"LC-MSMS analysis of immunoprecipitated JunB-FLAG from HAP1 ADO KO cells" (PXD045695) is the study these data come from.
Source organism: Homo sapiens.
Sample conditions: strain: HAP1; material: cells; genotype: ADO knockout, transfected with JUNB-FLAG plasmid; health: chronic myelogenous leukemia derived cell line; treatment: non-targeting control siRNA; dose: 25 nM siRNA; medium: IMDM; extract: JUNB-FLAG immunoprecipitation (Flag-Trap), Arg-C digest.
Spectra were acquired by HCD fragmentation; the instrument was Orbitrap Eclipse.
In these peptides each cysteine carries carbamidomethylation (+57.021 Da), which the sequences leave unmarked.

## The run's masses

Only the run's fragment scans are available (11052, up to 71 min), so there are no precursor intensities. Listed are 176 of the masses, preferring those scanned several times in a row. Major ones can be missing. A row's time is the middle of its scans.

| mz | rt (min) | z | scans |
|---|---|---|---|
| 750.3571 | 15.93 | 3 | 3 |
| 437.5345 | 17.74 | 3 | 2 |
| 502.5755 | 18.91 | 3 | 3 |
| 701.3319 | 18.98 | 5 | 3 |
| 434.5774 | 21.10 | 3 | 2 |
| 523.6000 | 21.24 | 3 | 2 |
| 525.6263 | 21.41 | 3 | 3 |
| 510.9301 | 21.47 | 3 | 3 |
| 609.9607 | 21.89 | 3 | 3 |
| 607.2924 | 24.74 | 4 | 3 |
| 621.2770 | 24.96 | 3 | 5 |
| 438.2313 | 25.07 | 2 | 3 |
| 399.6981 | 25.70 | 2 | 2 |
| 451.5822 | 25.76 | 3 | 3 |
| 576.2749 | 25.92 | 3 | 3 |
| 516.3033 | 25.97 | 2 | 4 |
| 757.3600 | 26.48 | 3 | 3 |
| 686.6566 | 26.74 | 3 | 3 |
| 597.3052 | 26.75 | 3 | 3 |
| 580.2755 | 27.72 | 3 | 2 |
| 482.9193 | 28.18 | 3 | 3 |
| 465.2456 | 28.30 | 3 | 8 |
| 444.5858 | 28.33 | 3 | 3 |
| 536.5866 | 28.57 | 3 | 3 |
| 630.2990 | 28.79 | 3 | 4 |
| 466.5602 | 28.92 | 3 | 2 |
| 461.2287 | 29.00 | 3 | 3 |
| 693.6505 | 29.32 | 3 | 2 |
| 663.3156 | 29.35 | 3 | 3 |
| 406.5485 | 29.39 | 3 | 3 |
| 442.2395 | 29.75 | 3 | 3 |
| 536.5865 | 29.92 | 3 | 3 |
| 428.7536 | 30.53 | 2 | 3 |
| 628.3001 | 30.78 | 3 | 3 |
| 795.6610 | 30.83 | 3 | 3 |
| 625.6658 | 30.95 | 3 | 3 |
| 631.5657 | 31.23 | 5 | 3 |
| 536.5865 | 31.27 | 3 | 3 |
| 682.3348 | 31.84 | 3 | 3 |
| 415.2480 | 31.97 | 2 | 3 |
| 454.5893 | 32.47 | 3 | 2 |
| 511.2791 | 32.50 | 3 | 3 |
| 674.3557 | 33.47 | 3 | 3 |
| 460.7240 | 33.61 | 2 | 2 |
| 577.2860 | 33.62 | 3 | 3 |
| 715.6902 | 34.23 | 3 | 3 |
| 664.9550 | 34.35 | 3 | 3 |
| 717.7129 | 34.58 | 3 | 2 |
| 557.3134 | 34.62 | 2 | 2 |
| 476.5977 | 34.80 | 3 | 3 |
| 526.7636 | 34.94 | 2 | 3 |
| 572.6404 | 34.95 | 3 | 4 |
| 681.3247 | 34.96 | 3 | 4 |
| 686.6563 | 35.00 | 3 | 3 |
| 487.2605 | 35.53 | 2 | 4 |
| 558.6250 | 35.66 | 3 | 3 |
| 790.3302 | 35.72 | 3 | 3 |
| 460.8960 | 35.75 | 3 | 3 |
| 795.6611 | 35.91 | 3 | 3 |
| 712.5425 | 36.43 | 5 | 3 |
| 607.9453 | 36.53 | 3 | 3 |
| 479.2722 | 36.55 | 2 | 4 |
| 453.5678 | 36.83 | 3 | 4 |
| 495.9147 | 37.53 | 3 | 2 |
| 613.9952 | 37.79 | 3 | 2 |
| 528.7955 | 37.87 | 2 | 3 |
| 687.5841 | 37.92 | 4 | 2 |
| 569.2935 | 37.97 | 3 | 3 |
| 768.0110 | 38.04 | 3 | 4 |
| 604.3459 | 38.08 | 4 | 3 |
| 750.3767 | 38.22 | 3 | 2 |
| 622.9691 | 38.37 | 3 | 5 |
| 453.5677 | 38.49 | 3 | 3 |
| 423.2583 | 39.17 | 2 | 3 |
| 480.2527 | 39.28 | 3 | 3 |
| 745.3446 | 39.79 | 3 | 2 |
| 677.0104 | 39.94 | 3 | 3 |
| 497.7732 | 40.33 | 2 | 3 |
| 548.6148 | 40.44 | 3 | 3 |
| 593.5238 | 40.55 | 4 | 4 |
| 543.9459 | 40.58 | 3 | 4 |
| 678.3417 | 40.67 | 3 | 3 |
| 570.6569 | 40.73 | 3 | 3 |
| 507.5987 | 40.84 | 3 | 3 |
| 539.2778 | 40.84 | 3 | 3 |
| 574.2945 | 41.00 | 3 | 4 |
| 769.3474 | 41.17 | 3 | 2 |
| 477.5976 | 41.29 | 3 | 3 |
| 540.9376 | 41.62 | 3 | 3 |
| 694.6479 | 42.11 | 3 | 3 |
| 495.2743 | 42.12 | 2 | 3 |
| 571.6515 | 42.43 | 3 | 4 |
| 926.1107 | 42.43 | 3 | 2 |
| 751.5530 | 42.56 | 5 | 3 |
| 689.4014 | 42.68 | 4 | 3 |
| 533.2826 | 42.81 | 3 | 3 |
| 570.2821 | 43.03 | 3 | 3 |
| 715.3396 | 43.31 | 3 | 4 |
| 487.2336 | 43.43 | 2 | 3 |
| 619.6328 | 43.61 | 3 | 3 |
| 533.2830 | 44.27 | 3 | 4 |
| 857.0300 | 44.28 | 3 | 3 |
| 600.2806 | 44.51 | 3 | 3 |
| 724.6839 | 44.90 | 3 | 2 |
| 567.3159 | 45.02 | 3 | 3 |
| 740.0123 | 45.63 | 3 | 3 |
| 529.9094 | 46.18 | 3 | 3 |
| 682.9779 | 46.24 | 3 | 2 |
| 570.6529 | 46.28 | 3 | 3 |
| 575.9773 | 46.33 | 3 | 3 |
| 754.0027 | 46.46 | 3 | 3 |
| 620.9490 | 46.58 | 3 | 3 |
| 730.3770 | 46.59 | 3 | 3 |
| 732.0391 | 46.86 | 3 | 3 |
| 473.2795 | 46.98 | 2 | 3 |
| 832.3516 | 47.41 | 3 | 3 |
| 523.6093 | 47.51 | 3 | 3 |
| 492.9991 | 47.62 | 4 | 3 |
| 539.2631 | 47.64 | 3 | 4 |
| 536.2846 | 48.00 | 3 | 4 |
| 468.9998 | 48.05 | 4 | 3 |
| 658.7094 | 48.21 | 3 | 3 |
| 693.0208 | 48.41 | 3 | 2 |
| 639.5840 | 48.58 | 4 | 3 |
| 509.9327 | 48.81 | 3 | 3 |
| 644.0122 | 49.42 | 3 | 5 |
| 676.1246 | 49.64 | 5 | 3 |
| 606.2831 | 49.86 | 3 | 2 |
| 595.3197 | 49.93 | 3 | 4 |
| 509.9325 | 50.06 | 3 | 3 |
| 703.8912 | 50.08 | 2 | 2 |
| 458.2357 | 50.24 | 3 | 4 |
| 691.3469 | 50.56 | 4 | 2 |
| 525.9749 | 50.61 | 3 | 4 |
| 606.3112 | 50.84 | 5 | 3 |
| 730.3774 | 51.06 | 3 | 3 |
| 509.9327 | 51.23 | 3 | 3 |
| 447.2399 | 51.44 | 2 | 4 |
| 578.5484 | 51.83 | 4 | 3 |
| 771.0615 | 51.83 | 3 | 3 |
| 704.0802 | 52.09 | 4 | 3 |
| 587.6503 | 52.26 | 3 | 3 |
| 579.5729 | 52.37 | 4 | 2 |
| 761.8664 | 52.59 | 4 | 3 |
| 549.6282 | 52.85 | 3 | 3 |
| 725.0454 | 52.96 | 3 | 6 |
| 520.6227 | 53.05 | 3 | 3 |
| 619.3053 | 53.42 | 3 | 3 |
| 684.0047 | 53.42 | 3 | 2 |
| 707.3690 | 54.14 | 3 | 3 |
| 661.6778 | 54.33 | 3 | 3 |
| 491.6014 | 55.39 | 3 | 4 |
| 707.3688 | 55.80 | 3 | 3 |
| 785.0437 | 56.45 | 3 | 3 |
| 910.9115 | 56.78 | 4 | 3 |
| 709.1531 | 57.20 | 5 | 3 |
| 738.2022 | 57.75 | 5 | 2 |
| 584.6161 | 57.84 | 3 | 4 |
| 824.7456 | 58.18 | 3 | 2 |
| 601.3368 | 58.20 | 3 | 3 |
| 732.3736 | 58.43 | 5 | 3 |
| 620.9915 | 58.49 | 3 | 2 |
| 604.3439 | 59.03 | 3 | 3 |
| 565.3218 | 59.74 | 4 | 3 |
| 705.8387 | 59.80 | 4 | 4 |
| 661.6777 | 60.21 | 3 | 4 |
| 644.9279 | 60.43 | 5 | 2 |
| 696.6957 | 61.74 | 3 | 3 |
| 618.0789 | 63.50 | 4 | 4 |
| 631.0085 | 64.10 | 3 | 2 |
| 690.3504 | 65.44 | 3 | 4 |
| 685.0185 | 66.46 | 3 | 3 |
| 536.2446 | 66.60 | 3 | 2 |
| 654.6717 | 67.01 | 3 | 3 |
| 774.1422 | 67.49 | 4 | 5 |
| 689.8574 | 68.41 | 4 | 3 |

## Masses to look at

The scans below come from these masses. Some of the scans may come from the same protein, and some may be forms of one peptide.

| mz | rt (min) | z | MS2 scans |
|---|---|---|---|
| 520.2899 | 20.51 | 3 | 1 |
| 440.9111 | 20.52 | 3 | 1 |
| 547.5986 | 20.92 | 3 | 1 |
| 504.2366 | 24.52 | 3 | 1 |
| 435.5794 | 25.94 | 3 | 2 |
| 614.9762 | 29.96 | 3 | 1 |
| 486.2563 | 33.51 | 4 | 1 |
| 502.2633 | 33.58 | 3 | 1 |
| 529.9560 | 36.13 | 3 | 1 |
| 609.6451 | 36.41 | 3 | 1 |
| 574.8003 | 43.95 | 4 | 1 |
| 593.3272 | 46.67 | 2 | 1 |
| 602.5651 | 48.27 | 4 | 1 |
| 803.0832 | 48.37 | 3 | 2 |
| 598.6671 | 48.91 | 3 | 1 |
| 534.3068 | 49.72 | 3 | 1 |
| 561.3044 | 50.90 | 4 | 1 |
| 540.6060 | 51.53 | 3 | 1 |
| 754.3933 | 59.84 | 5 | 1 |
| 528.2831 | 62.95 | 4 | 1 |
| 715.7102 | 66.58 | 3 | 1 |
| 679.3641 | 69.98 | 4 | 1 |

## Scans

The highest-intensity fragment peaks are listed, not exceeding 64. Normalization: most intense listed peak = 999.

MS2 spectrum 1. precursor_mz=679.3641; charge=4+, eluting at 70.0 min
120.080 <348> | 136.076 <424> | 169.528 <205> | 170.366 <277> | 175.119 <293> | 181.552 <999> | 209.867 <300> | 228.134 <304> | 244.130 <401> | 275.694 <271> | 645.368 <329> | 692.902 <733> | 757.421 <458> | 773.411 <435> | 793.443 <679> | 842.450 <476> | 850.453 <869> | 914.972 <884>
Top hit: LNLVEAFVEDAELRQTLQEDLLR (confidence 0.90)
From: DNA mismatch repair protein Msh2 (MSH2, P43246)
Identified fragments:
120.080 imm(F)
175.119 y1+
228.134 b2+
645.368 y5+
692.902 y11++
757.421 y12++
773.411 y6+
850.453 y14++
914.972 b16++

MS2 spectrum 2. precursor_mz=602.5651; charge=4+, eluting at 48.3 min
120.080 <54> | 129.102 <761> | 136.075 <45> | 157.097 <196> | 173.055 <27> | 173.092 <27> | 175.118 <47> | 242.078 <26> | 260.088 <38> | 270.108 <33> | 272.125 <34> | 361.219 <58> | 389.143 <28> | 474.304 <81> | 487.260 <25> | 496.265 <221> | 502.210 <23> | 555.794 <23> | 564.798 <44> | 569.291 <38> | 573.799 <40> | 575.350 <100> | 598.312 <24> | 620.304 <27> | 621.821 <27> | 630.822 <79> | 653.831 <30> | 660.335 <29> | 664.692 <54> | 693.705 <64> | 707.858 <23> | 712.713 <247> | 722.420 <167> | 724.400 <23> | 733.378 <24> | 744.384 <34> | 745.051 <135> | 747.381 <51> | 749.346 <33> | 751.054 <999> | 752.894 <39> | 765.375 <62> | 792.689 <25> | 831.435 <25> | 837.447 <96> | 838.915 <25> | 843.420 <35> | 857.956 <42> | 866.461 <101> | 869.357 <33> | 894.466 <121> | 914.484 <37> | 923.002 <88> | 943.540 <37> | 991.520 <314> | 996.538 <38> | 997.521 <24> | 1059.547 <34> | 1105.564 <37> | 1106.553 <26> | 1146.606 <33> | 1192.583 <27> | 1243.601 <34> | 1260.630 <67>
Top hit: GVDGSFLARPSKSNPGDFTLSVR (confidence 0.99)
From: Tyrosine-protein phosphatase non-receptor type 11 (PTPN11, Q06124)
Identified fragments:
120.080 imm(F)
129.102 a2+
157.097 b2+
173.055 internal DG
175.118 y1+
242.078 internal DGS-H2O
260.088 internal DGS
270.108 internal PGD
272.125 b3+
361.219 y3+
474.304 y4+
487.260 y9-H2O++
496.265 y9++
575.350 y5+
598.312 p-NH3++++
664.692 y18+++
693.705 y19+++
712.713 y20+++
722.420 y6+
744.384 y14-NH3++
745.051 b22+++
751.054 y21+++
752.894 y14++
837.447 y7+
843.420 b17++
857.956 y16-NH3++
866.461 y16++
894.466 y8+
914.484 y17-NH3++
923.002 y17++
991.520 y9+
996.538 y18++
1105.564 y10+

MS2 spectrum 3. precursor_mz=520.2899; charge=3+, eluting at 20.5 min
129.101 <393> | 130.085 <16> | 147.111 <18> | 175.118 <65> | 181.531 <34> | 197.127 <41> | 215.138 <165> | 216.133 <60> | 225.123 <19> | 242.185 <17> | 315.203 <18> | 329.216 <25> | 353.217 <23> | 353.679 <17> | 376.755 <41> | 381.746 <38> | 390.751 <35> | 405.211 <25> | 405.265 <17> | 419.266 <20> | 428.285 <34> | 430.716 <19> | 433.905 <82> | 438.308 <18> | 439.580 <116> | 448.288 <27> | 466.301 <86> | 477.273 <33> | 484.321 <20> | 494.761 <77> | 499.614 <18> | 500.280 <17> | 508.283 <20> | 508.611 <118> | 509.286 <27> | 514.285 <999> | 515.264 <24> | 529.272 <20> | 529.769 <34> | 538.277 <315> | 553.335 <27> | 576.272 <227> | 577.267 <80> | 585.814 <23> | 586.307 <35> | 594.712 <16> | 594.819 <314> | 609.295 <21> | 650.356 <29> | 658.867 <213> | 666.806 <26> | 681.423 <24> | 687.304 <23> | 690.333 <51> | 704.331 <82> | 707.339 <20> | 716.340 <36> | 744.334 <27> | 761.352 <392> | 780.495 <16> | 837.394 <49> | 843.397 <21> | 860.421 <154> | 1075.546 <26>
Top hit: ELKLSKVGQGNTER (confidence 0.99)
From: Tyrosine-protein phosphatase non-receptor type 11 (PTPN11, Q06124)
Identified fragments:
175.118 y1+
215.138 a2+
216.133 internal SK
225.123 b2-H2O+
242.185 internal LK
315.203 internal SKV
329.216 internal KLS
353.217 b3-H2O+
390.751 b7-H2O++
405.211 y3+
419.266 b8-H2O++
428.285 internal LSKV
430.716 y8++
439.580 y12+++
466.301 b4-H2O+
477.273 y13+++
494.761 y9++
514.285 p-H2O+++
529.272 y10-H2O++
529.769 y10-NH3++
538.277 y10++
553.335 b5-H2O+
576.272 y5+
585.814 y11-H2O++
586.307 y11-NH3++
594.819 y11++
650.356 y12-NH3++
658.867 y12++
681.423 b6-H2O+
687.304 y6-NH3+
704.331 y6+
761.352 y7+
780.495 b7-H2O+
843.397 y8-NH3+
860.421 y8+
1075.546 y10+

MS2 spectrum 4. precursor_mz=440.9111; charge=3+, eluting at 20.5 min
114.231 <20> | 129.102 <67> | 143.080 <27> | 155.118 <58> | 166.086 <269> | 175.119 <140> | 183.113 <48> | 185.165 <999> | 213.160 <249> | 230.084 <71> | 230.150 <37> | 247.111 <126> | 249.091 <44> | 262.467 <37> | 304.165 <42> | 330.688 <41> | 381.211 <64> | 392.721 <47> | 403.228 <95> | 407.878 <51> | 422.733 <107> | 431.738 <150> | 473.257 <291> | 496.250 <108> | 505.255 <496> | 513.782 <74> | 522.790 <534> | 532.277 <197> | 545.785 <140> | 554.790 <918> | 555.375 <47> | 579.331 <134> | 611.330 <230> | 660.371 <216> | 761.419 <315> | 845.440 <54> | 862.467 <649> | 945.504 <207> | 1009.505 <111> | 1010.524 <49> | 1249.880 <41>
Top hit: VIVM(ox)TTKEVER (confidence 0.99)
From: Tyrosine-protein phosphatase non-receptor type 11 (PTPN11, Q06124)
Identified fragments:
175.119 y1+
185.165 a2+
213.160 b2+
230.150 internal TK
247.111 internal VM(ox)
249.091 internal M(ox)T
304.165 y2+
330.688 y5++
381.211 y6++
403.228 y3+
422.733 y7-H2O++
431.738 y7++
473.257 y8-CH4SO++
496.250 y8-H2O++
505.255 y8++
522.790 y9-CH4SO++
532.277 y4+
545.785 y9-H2O++
554.790 y9++
579.331 y10-CH4SO++
611.330 y10++
660.371 y5+
761.419 y6+
845.440 y7-NH3+
862.467 y7+
945.504 y8-CH4SO+
1009.505 y8+

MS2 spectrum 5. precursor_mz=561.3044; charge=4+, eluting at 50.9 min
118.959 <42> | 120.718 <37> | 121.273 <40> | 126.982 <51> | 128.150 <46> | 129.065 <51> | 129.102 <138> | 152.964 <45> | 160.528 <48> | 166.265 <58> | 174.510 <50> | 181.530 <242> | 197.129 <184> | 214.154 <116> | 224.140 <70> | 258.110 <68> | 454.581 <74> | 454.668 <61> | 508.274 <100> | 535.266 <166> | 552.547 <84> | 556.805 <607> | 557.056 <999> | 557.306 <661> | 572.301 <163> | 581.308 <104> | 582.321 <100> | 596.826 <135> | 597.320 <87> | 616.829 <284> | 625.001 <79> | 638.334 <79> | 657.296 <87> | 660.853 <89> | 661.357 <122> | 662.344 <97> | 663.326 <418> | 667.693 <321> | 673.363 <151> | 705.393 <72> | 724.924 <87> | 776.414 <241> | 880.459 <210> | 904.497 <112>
Top hit: QLQERLELAEQKLQQTMR (confidence 0.99)
From: Liprin-alpha-2 (PPFIA2, O75334)
Identified fragments:
214.154 a2+
224.140 b2-H2O+
258.110 internal QE
508.274 y8-NH3++
535.266 y4+
556.805 p-H2O++++
557.056 p-NH3++++
557.306 p-NH3++++ isotope
572.301 y9-H2O++
581.308 y9++
596.826 b10-H2O++
597.320 b10-NH3++
616.829 y10++
625.001 y15+++
638.334 b5-NH3+
660.853 b11-H2O++
661.357 b11-H2O++ isotope
663.326 y5+
667.693 y16+++
673.363 y11++
705.393 y17+++
776.414 y6+
880.459 b7-NH3+
904.497 y7+

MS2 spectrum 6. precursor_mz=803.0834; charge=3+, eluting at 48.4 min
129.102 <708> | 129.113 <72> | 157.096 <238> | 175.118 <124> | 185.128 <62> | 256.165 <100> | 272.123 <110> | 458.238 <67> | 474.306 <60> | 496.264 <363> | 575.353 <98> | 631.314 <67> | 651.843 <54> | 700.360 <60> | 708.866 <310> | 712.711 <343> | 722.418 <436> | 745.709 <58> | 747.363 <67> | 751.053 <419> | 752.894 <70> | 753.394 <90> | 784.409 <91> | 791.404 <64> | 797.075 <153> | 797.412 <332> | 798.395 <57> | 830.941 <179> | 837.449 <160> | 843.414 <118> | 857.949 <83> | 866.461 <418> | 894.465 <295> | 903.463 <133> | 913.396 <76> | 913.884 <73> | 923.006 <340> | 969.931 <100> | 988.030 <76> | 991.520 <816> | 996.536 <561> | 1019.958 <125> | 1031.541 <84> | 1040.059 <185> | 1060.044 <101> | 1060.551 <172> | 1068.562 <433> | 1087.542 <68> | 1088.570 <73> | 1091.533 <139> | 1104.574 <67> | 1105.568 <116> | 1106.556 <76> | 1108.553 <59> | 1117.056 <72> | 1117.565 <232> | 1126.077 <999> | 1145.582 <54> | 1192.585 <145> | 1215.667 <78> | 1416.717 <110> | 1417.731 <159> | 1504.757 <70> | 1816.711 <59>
Same neutral mass as scan 2, in a different charge state and at about the same time. Shared peaks include scan 2's y9++, y10+, y14++, y16++, y17++, y18++, y20+++ and y21+++.
Top hit: GVDGSFLARPSKSNPGDFTLSVR (confidence 0.99)
From: Tyrosine-protein phosphatase non-receptor type 11 (PTPN11, Q06124)
Identified fragments:
129.102 a2+
129.113 imm(R)
157.096 b2+
175.118 y1+
185.128 internal LA
272.123 b3+
474.306 y4+
496.264 y9++
575.353 y5+
651.843 b13++
700.360 b14-NH3++
708.866 b14++
712.711 y20+++
722.418 y6+
747.363 b8+
751.053 y21+++
752.894 y14++
753.394 y14++ isotope
797.075 p-H2O+++
797.412 p-NH3+++
830.941 y15++
837.449 y7+
843.414 b17++
857.949 y16-NH3++
866.461 y16++
894.465 y8+
903.463 b9+
923.006 y17++
988.030 y18-NH3++
991.520 y9+
996.536 y18++
1031.541 y19-NH3++
1040.059 y19++
1060.044 y20-NH3++
1060.551 y20-NH3++ isotope
1068.562 y20++
1087.542 b11+
1105.568 y10+
1108.553 b22-NH3++
1117.056 b22++
1117.565 y21-NH3++
1126.077 y21++
1192.585 y11+
1215.667 b12+
1416.717 b14+
1417.731 b14+ isotope
1504.757 y14+

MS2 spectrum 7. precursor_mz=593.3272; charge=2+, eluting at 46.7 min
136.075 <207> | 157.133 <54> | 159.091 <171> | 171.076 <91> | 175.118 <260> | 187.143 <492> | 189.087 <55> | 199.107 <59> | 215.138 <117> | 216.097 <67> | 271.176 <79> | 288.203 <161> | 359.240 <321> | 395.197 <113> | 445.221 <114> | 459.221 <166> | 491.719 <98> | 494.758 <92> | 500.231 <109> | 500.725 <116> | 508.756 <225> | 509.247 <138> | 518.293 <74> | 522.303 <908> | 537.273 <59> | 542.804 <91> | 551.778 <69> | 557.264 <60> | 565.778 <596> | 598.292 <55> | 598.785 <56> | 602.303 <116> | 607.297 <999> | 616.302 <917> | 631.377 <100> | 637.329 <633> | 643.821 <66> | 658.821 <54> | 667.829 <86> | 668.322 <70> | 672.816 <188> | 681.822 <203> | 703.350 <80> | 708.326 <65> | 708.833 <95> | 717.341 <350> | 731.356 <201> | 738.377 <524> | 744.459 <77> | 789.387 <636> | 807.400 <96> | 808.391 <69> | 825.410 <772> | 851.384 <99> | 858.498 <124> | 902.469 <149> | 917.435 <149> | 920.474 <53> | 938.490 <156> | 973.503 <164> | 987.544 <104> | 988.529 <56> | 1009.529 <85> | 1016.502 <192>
Top hit: TPENLITEIR (confidence 0.90)
From: HAUS augmin-like complex subunit 6 (HAUS6, Q7Z4H7)
Identified fragments:
175.118 y1+
199.107 b2+
271.176 y2-NH3+
288.203 y2+
518.293 y4+
542.804 y9++
631.377 y5+
744.459 y6+
858.498 y7+
987.544 y8+
Another precursor seems to contribute: TLQGHGHWVNTMALSTDYALR/4 at m/z 593.55, with b2+ 215.138, y3+ 359.240, y4+ 522.303, b5+ 537.273, y5+ 637.329, b7+ 731.356, y6+ 738.377, y7+ 825.410, b8+ 917.435, y8+ 938.490, y9+ 1009.529, b9+ 1016.502

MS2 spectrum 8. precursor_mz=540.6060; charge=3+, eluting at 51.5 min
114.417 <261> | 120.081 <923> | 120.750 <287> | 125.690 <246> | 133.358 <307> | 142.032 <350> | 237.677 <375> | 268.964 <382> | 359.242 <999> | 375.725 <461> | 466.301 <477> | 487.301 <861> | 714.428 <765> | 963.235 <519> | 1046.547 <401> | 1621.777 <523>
Top hit: QTTPESDFNLQALR (confidence 0.60)
From: HAUS augmin-like complex subunit 6 (HAUS6, Q7Z4H7), if the peptide is right
Identified fragments:
120.081 imm(F)
359.242 y3+
487.301 y4+
714.428 y6+
1046.547 y9-NH3+

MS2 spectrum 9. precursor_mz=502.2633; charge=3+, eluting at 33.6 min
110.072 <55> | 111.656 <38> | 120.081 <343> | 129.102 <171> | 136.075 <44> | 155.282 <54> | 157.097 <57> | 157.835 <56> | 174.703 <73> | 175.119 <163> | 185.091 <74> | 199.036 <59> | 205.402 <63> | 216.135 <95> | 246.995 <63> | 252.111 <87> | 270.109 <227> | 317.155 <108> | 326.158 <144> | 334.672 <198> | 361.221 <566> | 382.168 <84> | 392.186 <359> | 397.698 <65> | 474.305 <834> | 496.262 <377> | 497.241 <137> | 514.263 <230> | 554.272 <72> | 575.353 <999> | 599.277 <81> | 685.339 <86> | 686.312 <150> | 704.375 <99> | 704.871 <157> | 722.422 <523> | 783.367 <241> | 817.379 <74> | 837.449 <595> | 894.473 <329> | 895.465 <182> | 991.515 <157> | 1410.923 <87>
Against scan 6, this peptide measures about 902.46 Da lighter. Recurring here: that scan's y1+, y4+, y5+, y6+, y7+, y8+, y9+ and y9++. Shifted by that mass, divided by the ion's charge: that scan's b14+ to 514.263 (b5+ here), b17++ to 392.186 (b8++ here).
Top hit: PSKSNPGDFTLSVR (confidence 0.99)
From: Tyrosine-protein phosphatase non-receptor type 11 (PTPN11, Q06124)
Identified fragments:
120.081 imm(F)
157.097 b3++
175.119 y1+
185.091 b2+
216.135 internal SK
270.109 internal PGD
326.158 b7-NH3++
334.672 b7++
361.221 y3+
392.186 b8++
474.305 y4+
496.262 y9++
497.241 b5-NH3+
514.263 b5+
575.353 y5+
704.375 y13++
704.871 y13++ isotope
722.422 y6+
783.367 b8+
837.449 y7+
894.473 y8+
991.515 y9+

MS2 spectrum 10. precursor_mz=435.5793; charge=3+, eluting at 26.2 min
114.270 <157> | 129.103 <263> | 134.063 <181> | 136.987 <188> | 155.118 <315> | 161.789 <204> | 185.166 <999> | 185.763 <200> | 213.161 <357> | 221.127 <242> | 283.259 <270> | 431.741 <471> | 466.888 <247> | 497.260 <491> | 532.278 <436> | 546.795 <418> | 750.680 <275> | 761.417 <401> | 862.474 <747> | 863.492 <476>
Compared with scan 4, the neutral mass is about 16.00 Da lighter. Shared peaks include scan 4's b2+, y4+, y6+, y7+ and y7++. Shifted by that mass, divided by the ion's charge: scan 4's y8++ to 497.260, y9++ to 546.795.
Top hit: VIVMTTKEVER (confidence 0.99)
From: Tyrosine-protein phosphatase non-receptor type 11 (PTPN11, Q06124)
Identified fragments:
185.166 a2+
213.161 b2+
431.741 y7++
497.260 y8++
532.278 y4+
546.795 y9++
761.417 y6+
862.474 y7+

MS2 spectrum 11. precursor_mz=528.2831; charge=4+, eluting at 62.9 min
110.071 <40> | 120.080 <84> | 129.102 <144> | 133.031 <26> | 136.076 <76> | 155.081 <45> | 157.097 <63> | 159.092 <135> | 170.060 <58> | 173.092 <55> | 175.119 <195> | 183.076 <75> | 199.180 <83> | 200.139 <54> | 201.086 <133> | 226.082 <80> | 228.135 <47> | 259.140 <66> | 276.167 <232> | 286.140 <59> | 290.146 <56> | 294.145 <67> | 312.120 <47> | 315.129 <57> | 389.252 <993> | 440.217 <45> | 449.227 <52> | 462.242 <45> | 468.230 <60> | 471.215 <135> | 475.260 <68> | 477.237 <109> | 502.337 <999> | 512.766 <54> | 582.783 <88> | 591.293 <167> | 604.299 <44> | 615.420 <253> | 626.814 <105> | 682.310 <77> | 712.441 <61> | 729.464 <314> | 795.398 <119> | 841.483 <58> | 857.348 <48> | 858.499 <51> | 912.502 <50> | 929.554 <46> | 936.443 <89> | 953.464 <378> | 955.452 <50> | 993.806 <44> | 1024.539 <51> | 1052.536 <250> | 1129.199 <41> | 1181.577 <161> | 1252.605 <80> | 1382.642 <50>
Top hit: WFHPNITGVEAENLLLTR (confidence 0.99)
From: Tyrosine-protein phosphatase non-receptor type 11 (PTPN11, Q06124)
Identified fragments:
110.071 imm(H)
120.080 imm(F)
129.102 internal GV-CO
157.097 internal GV
159.092 imm(W)
173.092 internal EA-CO
175.119 y1+
183.076 internal EA-H2O
200.139 internal NI-CO
201.086 internal EA
228.135 internal NI
259.140 y2-NH3+
276.167 y2+
286.140 internal GVE
315.129 internal AEN
389.252 y3+
440.217 b7-NH3++
468.230 b8-H2O++
471.215 b3+
477.237 b8++
502.337 y4+
582.783 b10-NH3++
591.293 b10++
615.420 y5+
626.814 b11++
682.310 b5+
712.441 y6-NH3+
729.464 y6+
795.398 b6+
841.483 y7-NH3+
858.499 y7+
936.443 b8-NH3+
953.464 b8+
1024.539 a9+
1052.536 b9+
1181.577 b10+
1252.605 b11+

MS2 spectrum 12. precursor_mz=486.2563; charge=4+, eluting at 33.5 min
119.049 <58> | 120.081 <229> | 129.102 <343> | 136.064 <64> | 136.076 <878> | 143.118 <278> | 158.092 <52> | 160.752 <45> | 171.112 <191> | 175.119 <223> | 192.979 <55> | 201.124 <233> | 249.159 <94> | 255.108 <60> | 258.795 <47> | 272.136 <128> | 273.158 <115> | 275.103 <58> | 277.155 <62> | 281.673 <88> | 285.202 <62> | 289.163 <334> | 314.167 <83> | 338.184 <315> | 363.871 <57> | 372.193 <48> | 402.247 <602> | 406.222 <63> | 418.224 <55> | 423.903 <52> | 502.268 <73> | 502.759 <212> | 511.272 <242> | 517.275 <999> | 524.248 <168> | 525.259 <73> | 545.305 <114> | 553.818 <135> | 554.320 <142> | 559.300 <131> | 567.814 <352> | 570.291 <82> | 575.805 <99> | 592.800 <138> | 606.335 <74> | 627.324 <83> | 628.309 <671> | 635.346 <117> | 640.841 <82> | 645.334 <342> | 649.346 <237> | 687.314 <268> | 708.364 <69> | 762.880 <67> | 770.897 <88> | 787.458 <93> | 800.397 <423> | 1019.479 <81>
Top hit: KKADFSTKDIYQDLNR (confidence 0.99)
From: DNA mismatch repair protein Msh2 (MSH2, P43246)
Identified fragments:
120.081 imm(F)
129.102 b2++
136.076 imm(Y)
158.092 y1-NH3+
175.119 y1+
249.159 internal IY-CO
272.136 y2-NH3+
277.155 internal IY
289.163 y2+
314.167 y5-H2O++
402.247 y3+
502.268 b9-H2O++
502.759 b9-NH3++
511.272 b9++
517.275 y4+
559.300 b10-NH3++
567.814 b10++
627.324 y5-H2O+
628.309 y5-NH3+
645.334 y5+
649.346 b11++
1019.479 y8-NH3+

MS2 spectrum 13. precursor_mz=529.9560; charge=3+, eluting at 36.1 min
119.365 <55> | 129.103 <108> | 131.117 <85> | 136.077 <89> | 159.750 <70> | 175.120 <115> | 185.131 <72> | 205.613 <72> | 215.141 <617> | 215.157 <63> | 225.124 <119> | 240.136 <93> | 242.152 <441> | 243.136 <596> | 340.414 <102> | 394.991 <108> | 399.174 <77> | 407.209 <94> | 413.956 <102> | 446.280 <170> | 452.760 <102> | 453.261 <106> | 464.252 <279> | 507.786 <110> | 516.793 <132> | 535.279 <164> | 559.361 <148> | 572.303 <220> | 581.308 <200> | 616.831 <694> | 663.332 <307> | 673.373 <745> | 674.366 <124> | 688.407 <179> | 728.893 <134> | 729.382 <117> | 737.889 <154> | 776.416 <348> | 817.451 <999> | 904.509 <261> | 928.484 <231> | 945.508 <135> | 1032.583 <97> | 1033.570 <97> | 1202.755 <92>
Against scan 5, the neutral mass is about 654.34 Da lighter. The peaks in common include scan 5's y4+, y5+, y6+, y7+, y9++, y10++ and y11++.
Top hit: LELAEQKLQQTMR (confidence 0.99)
From: Liprin-alpha-2 (PPFIA2, O75334)
Identified fragments:
175.120 y1+
185.131 internal LA
215.141 a2+
225.124 b2-H2O+
243.136 b2+
407.209 y3+
452.760 y7++
453.261 y7++ isotope
507.786 y8-H2O++
516.793 y8++
535.279 y4+
572.303 y9-H2O++
581.308 y9++
616.831 y10++
663.332 y5+
673.373 y11++
728.893 y12-H2O++
729.382 y12-NH3++
737.889 y12++
776.416 y6+
904.509 y7+
1032.583 y8+
Another precursor seems to contribute: IQEELSALR/2 at m/z 529.80, with b2+ 242.152, y4+ 446.280, y5+ 559.361, y6+ 688.407, y7+ 817.451, y8+ 945.508

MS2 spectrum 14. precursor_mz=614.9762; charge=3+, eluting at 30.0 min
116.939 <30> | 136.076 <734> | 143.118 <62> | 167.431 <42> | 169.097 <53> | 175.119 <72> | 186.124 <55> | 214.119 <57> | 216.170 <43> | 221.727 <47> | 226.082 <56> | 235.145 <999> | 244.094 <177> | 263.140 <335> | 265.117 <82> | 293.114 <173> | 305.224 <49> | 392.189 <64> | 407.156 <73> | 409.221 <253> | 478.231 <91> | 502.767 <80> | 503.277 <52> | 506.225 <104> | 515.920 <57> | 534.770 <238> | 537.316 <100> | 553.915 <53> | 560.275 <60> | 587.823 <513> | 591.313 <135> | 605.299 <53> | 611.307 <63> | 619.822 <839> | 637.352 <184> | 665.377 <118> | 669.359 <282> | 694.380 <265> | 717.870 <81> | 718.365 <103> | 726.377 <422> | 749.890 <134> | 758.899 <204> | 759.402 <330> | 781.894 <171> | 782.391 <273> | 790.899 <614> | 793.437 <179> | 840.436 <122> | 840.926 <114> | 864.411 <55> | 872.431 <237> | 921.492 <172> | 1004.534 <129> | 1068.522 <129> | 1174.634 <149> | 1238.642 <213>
Top hit: VYENVGLM(ox)QQQKSFR (confidence 0.99)
From: Tyrosine-protein phosphatase non-receptor type 11 (PTPN11, Q06124)
Identified fragments:
136.076 imm(Y)
175.119 y1+
186.124 internal NV-CO
214.119 internal NV
226.082 internal EN-H2O
235.145 a2+
244.094 internal EN
263.140 b2+
265.117 internal YE-CO
293.114 internal YE
392.189 b3+
407.156 internal YEN
409.221 y3+
478.231 a4+
502.767 y8-CH4SO++
506.225 b4+
534.770 y8++
537.316 y4+
587.823 y10-CH4SO++
591.313 y9++
605.299 b5+
611.307 y10-NH3++
619.822 y10++
665.377 y5+
669.359 y11++
694.380 y12-CH4SO++
717.870 b12++
718.365 b12++ isotope
726.377 y12++
758.899 y13-CH4SO++
759.402 y13-CH4SO++ isotope
781.894 y13-H2O++
782.391 y13-NH3++
790.899 y13++
793.437 y6+
840.436 y14-CH4SO++
872.431 y14++
921.492 y7+
1004.534 y8-CH4SO+
1068.522 y8+
1174.634 y10-CH4SO+
1238.642 y10+

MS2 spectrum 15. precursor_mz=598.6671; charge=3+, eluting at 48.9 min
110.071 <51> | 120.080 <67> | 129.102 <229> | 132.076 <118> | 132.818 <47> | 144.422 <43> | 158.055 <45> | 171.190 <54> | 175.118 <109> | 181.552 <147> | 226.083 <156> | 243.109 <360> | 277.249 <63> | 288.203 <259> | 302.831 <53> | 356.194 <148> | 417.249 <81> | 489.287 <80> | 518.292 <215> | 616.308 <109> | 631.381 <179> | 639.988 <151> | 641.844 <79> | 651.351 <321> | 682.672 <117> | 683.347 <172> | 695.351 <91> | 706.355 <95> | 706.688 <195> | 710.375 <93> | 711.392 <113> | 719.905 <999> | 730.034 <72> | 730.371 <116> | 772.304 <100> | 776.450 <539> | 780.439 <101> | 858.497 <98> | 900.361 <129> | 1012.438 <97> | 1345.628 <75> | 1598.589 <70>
Compared with scan 7, the neutral mass is about 608.34 Da heavier. Shared peaks include scan 7's y1+, y2+, y4+, y5+ and y7+.
Top hit: NQIPRTPENLITEIR (confidence 0.99)
From: HAUS augmin-like complex subunit 6 (HAUS6, Q7Z4H7)
Identified fragments:
175.118 y1+
226.083 b2-NH3+
243.109 b2+
288.203 y2+
356.194 b3+
417.249 y3+
518.292 y4+
631.381 y5+
695.351 internal PRTPEN
711.392 y12-NH3++
719.905 y12++
776.450 y13++
858.497 y7+

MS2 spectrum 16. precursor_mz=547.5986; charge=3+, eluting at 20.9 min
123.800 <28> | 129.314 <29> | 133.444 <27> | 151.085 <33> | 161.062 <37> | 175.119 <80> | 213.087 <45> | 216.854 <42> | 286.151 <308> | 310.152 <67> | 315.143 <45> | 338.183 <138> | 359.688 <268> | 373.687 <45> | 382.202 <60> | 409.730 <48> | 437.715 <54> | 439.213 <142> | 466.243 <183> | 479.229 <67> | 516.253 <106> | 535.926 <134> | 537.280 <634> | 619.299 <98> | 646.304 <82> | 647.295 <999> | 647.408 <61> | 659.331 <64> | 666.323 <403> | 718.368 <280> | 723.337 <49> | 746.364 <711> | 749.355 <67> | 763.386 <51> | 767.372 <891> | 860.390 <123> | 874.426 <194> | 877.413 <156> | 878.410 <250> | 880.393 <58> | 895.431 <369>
Top hit: SQRSGMVQTEAQYR (confidence 0.99)
From: Tyrosine-protein phosphatase non-receptor type 11 (PTPN11, Q06124)
Identified fragments:
175.119 y1+
315.143 b6-H2O++
338.183 y2+
373.687 b7++
437.715 b8++
439.213 y7-H2O++
466.243 y3+
479.229 b9-H2O++
516.253 b5+
537.280 y4+
619.299 a6+
647.295 b6+
666.323 y5+
718.368 a7+
746.364 b7+
749.355 y6-H2O+
767.372 y6+
874.426 b8+
877.413 y7-H2O+
878.410 y7-NH3+
895.431 y7+

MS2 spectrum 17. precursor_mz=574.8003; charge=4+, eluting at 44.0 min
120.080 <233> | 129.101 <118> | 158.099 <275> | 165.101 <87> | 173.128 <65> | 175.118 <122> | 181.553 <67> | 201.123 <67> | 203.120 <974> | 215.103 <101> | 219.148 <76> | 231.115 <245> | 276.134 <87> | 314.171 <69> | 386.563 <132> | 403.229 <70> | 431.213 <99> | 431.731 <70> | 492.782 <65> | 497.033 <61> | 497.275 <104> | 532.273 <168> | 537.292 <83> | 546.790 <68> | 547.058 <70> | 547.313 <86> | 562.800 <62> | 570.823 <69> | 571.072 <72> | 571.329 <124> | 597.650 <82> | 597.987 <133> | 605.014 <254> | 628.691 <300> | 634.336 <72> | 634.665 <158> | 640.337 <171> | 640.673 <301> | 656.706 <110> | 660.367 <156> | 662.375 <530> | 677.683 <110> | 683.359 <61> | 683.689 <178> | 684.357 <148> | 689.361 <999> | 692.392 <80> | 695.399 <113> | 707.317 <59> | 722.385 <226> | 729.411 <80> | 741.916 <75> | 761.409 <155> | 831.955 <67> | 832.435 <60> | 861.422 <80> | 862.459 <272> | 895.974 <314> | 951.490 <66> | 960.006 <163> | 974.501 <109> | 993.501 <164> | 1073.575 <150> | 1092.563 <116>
Against scan 10, the neutral mass is about 991.46 Da heavier. Recurring here: that scan's y4+, y6+, y7+, y7++ and y9++.
Top hit: MVFQENSRVIVMTTKEVER (confidence 0.99)
From: Tyrosine-protein phosphatase non-receptor type 11 (PTPN11, Q06124)
Identified fragments:
120.080 imm(F)
175.118 y1+
203.120 a2+
231.115 b2+
276.134 internal FQ
403.229 y3+
431.731 y7++
532.273 y4+
546.790 y9++
597.650 y15+++
597.987 y15+++ isotope
640.337 y16+++
640.673 y16+++ isotope
660.367 y5+
689.361 y17+++
722.385 y18+++
761.409 y6+
862.459 y7+
895.974 y15++
951.490 y16-NH3++
960.006 y16++
993.501 y8+
1092.563 y9+

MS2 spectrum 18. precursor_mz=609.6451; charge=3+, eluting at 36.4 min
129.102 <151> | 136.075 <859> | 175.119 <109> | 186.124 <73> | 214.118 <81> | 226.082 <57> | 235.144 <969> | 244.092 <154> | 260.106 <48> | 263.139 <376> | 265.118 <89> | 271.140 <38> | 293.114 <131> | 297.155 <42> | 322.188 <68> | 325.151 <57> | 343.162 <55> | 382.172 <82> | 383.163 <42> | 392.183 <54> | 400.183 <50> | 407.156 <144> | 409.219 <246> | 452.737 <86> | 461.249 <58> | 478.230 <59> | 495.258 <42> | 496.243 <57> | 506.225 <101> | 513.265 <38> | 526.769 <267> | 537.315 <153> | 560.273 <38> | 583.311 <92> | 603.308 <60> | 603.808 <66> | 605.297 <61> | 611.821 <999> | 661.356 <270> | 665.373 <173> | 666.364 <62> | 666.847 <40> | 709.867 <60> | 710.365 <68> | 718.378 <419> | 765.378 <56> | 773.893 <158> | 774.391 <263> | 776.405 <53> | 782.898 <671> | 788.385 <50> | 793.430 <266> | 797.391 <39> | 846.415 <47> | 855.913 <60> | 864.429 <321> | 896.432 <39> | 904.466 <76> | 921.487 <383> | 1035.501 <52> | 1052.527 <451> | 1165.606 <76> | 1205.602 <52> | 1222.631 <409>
Against scan 14, this peptide measures about 15.99 Da lighter. Shared peaks include scan 14's b4+, b5+, y1+, y3+, y4+, y5+, y6+ and y7+. Moved by the same mass, divided by the ion's charge: scan 14's y8+ to 1052.527, y8++ to 526.769, y9++ to 583.311, y10+ to 1222.631, y10++ to 611.821.
Top hit: VYENVGLMQQQKSFR (confidence 0.99)
From: Tyrosine-protein phosphatase non-receptor type 11 (PTPN11, Q06124)
Identified fragments:
136.075 imm(Y)
175.119 y1+
186.124 internal NV-CO
214.118 internal NV
226.082 internal EN-H2O
235.144 a2+
244.092 internal EN
260.106 internal MQ
263.139 b2+
265.118 internal YE-CO
271.140 internal NVG
293.114 internal YE
322.188 y2+
325.151 internal ENV-H2O
343.162 internal ENV
392.183 b3+
400.183 internal ENVG
407.156 internal YEN
409.219 y3+
452.737 y7-NH3++
461.249 y7++
478.230 a4+
506.225 b4+
526.769 y8++
537.315 y4+
583.311 y9++
603.308 y10-NH3++
603.808 y10-NH3++ isotope
605.297 b5+
611.821 y10++
661.356 y11++
665.373 y5+
718.378 y12++
773.893 y13-H2O++
774.391 y13-NH3++
776.405 y6-NH3+
782.898 y13++
793.430 y6+
855.913 y14-NH3++
864.429 y14++
904.466 y7-NH3+
921.487 y7+
1035.501 y8-NH3+
1052.527 y8+
1165.606 y9+
1205.602 y10-NH3+
1222.631 y10+

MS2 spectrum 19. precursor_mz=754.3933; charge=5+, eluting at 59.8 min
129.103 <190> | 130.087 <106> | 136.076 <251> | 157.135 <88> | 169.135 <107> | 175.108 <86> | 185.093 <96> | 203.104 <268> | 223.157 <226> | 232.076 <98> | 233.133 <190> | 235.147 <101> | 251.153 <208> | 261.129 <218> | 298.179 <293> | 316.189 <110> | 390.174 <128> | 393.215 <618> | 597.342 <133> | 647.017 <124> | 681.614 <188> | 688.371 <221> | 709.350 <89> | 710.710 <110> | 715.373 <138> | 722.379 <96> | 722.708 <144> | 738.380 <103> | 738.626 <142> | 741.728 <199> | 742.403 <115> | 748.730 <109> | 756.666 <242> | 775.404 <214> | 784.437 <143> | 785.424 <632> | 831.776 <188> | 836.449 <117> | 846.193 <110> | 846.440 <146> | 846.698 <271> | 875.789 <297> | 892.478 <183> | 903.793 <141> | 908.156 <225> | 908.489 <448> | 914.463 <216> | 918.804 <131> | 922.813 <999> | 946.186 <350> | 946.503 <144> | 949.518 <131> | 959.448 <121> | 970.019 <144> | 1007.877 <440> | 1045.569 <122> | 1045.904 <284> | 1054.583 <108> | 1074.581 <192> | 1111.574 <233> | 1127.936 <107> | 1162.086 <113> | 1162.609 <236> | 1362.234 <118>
Top hit: TTIACSLGELPNLKEEDILNKSLDAKEPPSDLTR (confidence 0.90)
From: HAUS augmin-like complex subunit 6 (HAUS6, Q7Z4H7)
Identified fragments:
175.108 a2+
185.093 b2-H2O+
203.104 b2+
298.179 b3-H2O+
316.189 b3+
393.215 y7++
688.371 y6+
785.424 y7+
908.156 y24+++
908.489 y24+++ isotope
914.463 y8+
1007.877 y27+++
1045.569 y28+++
1045.904 y28+++ isotope
1074.581 y29+++
1127.936 y30+++

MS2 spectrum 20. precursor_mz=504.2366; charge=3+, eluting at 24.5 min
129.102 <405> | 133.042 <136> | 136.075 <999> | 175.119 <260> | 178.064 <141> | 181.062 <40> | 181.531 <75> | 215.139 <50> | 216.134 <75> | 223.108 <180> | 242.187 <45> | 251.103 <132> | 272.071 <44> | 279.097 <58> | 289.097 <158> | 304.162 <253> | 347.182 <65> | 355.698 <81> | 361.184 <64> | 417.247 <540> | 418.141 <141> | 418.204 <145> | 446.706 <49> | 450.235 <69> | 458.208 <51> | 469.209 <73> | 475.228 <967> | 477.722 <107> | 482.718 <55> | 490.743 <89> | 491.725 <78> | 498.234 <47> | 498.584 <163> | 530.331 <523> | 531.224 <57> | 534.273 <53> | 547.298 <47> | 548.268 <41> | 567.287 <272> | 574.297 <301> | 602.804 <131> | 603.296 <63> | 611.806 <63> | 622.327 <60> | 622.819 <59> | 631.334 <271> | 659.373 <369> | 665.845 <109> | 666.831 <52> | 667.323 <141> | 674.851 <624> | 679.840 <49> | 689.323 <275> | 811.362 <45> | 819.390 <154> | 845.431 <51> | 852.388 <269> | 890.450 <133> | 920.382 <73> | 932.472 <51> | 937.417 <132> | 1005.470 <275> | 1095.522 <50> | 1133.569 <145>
Top hit: CQELKYDVGGGER (confidence 0.99)
From: Tyrosine-protein phosphatase non-receptor type 11 (PTPN11, Q06124)
Identified fragments:
133.042 a1+
136.075 imm(Y)
175.119 y1+
242.187 internal LK
272.071 b2-NH3+
279.097 internal YD
289.097 b2+
304.162 y2+
361.184 y3+
418.141 b3+
418.204 y4+
469.209 b7++
475.228 y5+
490.743 y9++
498.234 p-H2O+++
531.224 b4+
574.297 y6+
602.804 y11-H2O++
603.296 y11-NH3++
611.806 y11++
666.831 y12-H2O++
667.323 y12-NH3++
689.323 y7+
852.388 y8+
920.382 b7-NH3+
937.417 b7+
Another precursor seems to contribute: YSKKDACELIER/3 at m/z 504.59, with b2+ 251.103, y3+ 417.247, y4+ 530.331, y5+ 659.373, y8+ 1005.470, b9+ 1095.522, y9+ 1133.569

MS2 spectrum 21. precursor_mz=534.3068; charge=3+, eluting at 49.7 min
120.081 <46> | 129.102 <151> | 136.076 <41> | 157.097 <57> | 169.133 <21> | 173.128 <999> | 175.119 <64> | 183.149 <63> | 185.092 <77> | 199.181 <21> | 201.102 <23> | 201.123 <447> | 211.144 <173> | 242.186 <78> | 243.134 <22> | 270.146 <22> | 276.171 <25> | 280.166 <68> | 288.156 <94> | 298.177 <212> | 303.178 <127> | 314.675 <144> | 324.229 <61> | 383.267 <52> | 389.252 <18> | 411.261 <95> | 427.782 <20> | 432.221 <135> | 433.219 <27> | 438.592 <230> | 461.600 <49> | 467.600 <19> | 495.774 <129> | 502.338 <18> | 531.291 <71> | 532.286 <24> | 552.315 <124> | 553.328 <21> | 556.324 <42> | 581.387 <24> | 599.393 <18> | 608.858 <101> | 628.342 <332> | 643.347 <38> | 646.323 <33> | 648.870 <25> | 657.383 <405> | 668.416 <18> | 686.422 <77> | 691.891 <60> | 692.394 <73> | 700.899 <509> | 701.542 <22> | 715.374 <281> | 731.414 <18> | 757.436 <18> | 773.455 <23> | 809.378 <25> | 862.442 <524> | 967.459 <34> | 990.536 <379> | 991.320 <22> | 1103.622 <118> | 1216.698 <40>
Top hit: SLSPLIKFSPVEQR (confidence 0.99)
From: HAUS augmin-like complex subunit 6 (HAUS6, Q7Z4H7)
Identified fragments:
120.081 imm(F)
157.097 internal SP-CO
173.128 a2+
175.119 y1+
183.149 internal PL-CO
185.092 internal SP
201.123 b2+
211.144 internal PL
242.186 internal IK
270.146 b3-H2O+
276.171 internal KF
280.166 internal LSP-H2O
288.156 b3+
298.177 internal LSP
303.178 y2+
314.675 y5++
324.229 internal PLI
389.252 internal IKF
411.261 internal LSPL
432.221 y3+
438.592 y11+++
467.600 y12+++
495.774 y8++
502.338 internal LIKF
531.291 y4+
552.315 y9++
599.393 internal PLIKF
608.858 y10++
628.342 y5+
648.870 y11-NH3++
657.383 y11++
686.422 internal PLIKFS
691.891 y12-H2O++
692.394 y12-H2O++ isotope
700.899 y12++
715.374 y6+
757.436 y13++
862.442 y7+
990.536 y8+
1103.622 y9+
1216.698 y10+

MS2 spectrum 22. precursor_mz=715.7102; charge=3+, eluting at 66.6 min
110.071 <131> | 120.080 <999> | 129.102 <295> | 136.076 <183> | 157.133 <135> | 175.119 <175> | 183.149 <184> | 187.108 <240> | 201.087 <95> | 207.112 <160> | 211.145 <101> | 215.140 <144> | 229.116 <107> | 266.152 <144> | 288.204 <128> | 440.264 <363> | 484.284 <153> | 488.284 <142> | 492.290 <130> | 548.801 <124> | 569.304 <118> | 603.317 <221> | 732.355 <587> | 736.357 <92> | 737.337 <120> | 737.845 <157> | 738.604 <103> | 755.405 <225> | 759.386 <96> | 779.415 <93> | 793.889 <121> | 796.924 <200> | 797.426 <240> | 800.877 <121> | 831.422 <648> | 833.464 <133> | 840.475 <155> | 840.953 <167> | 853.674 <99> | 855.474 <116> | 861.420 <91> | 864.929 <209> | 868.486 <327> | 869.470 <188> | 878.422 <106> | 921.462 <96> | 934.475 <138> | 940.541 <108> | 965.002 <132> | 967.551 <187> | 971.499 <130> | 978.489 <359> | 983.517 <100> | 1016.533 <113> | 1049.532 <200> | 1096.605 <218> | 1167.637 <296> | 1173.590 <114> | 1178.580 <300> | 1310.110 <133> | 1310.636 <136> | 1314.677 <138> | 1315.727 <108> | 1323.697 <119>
Top hit: IEERLNLVEAFVEDAELR (confidence 0.99)
From: DNA mismatch repair protein Msh2 (MSH2, P43246)
Identified fragments:
120.080 imm(F)
175.119 y1+
201.087 internal EA
215.140 a2+
229.116 internal VE
288.204 y2+
484.284 b8++
488.284 y4+
548.801 b9++
603.317 y5+
732.355 y6+
755.405 b6+
831.422 y7+
864.929 b15++
868.486 b7+
967.551 b8+
978.489 y8+
1016.533 y17++
1049.532 y9+
1096.605 b9+
1167.637 b10+
1178.580 y10+

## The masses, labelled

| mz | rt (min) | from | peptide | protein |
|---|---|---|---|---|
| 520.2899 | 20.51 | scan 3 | ELKLSKVGQGNTER | PTPN11 |
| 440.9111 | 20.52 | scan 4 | VIVM(ox)TTKEVER | PTPN11 |
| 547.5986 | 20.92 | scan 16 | SQRSGMVQTEAQYR | PTPN11 |
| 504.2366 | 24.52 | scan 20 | CQELKYDVGGGER | PTPN11 |
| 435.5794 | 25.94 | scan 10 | VIVMTTKEVER | PTPN11 |
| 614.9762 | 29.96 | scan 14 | VYENVGLM(ox)QQQKSFR | PTPN11 |
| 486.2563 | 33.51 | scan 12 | KKADFSTKDIYQDLNR | MSH2 |
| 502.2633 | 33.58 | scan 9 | PSKSNPGDFTLSVR | PTPN11 |
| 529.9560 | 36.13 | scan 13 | LELAEQKLQQTMR | PPFIA2 |
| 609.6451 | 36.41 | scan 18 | VYENVGLMQQQKSFR | PTPN11 |
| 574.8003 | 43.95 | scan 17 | MVFQENSRVIVMTTKEVER | PTPN11 |
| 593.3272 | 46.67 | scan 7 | TPENLITEIR | HAUS6 |
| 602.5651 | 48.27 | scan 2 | GVDGSFLARPSKSNPGDFTLSVR | PTPN11 |
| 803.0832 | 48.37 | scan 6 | GVDGSFLARPSKSNPGDFTLSVR | PTPN11 |
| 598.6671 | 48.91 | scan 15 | NQIPRTPENLITEIR | HAUS6 |
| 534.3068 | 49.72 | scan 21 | SLSPLIKFSPVEQR | HAUS6 |
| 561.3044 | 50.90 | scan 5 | QLQERLELAEQKLQQTMR | PPFIA2 |
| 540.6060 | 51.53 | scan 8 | QTTPESDFNLQALR (uncertain) | HAUS6, if the peptide is right |
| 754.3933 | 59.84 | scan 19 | TTIACSLGELPNLKEEDILNKSLDAKEPPSDLTR | HAUS6 |
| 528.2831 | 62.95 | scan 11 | WFHPNITGVEAENLLLTR | PTPN11 |
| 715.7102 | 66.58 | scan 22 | IEERLNLVEAFVEDAELR | MSH2 |
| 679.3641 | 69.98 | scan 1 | LNLVEAFVEDAELRQTLQEDLLR | MSH2 |

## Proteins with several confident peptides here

- Scans 1, 12 and 22: 3 peptides of DNA mismatch repair protein Msh2 (MSH2, P43246). These scans cover residues 228-243 and 356-382 of its 934 residues.
- Scans 2, 3, 4, 6, 9, 10, 11, 14, 16, 17, 18 and 20: 9 peptides of Tyrosine-protein phosphatase non-receptor type 11 (PTPN11, Q06124). These scans cover residues 6-46, 174-186, 344-362, 400-413, 499-512 and 579-593 of its 593 residues.
- Scans 5 and 13: 2 peptides of Liprin-alpha-2 (PPFIA2, O75334). These scans cover residues 384-401 of its 1257 residues.
- Scans 7, 15, 19 and 21: 4 peptides of HAUS augmin-like complex subunit 6 (HAUS6, Q7Z4H7). These scans cover residues 579-593, 906-919 and 922-955 of its 955 residues. Scan 8 may belong here too.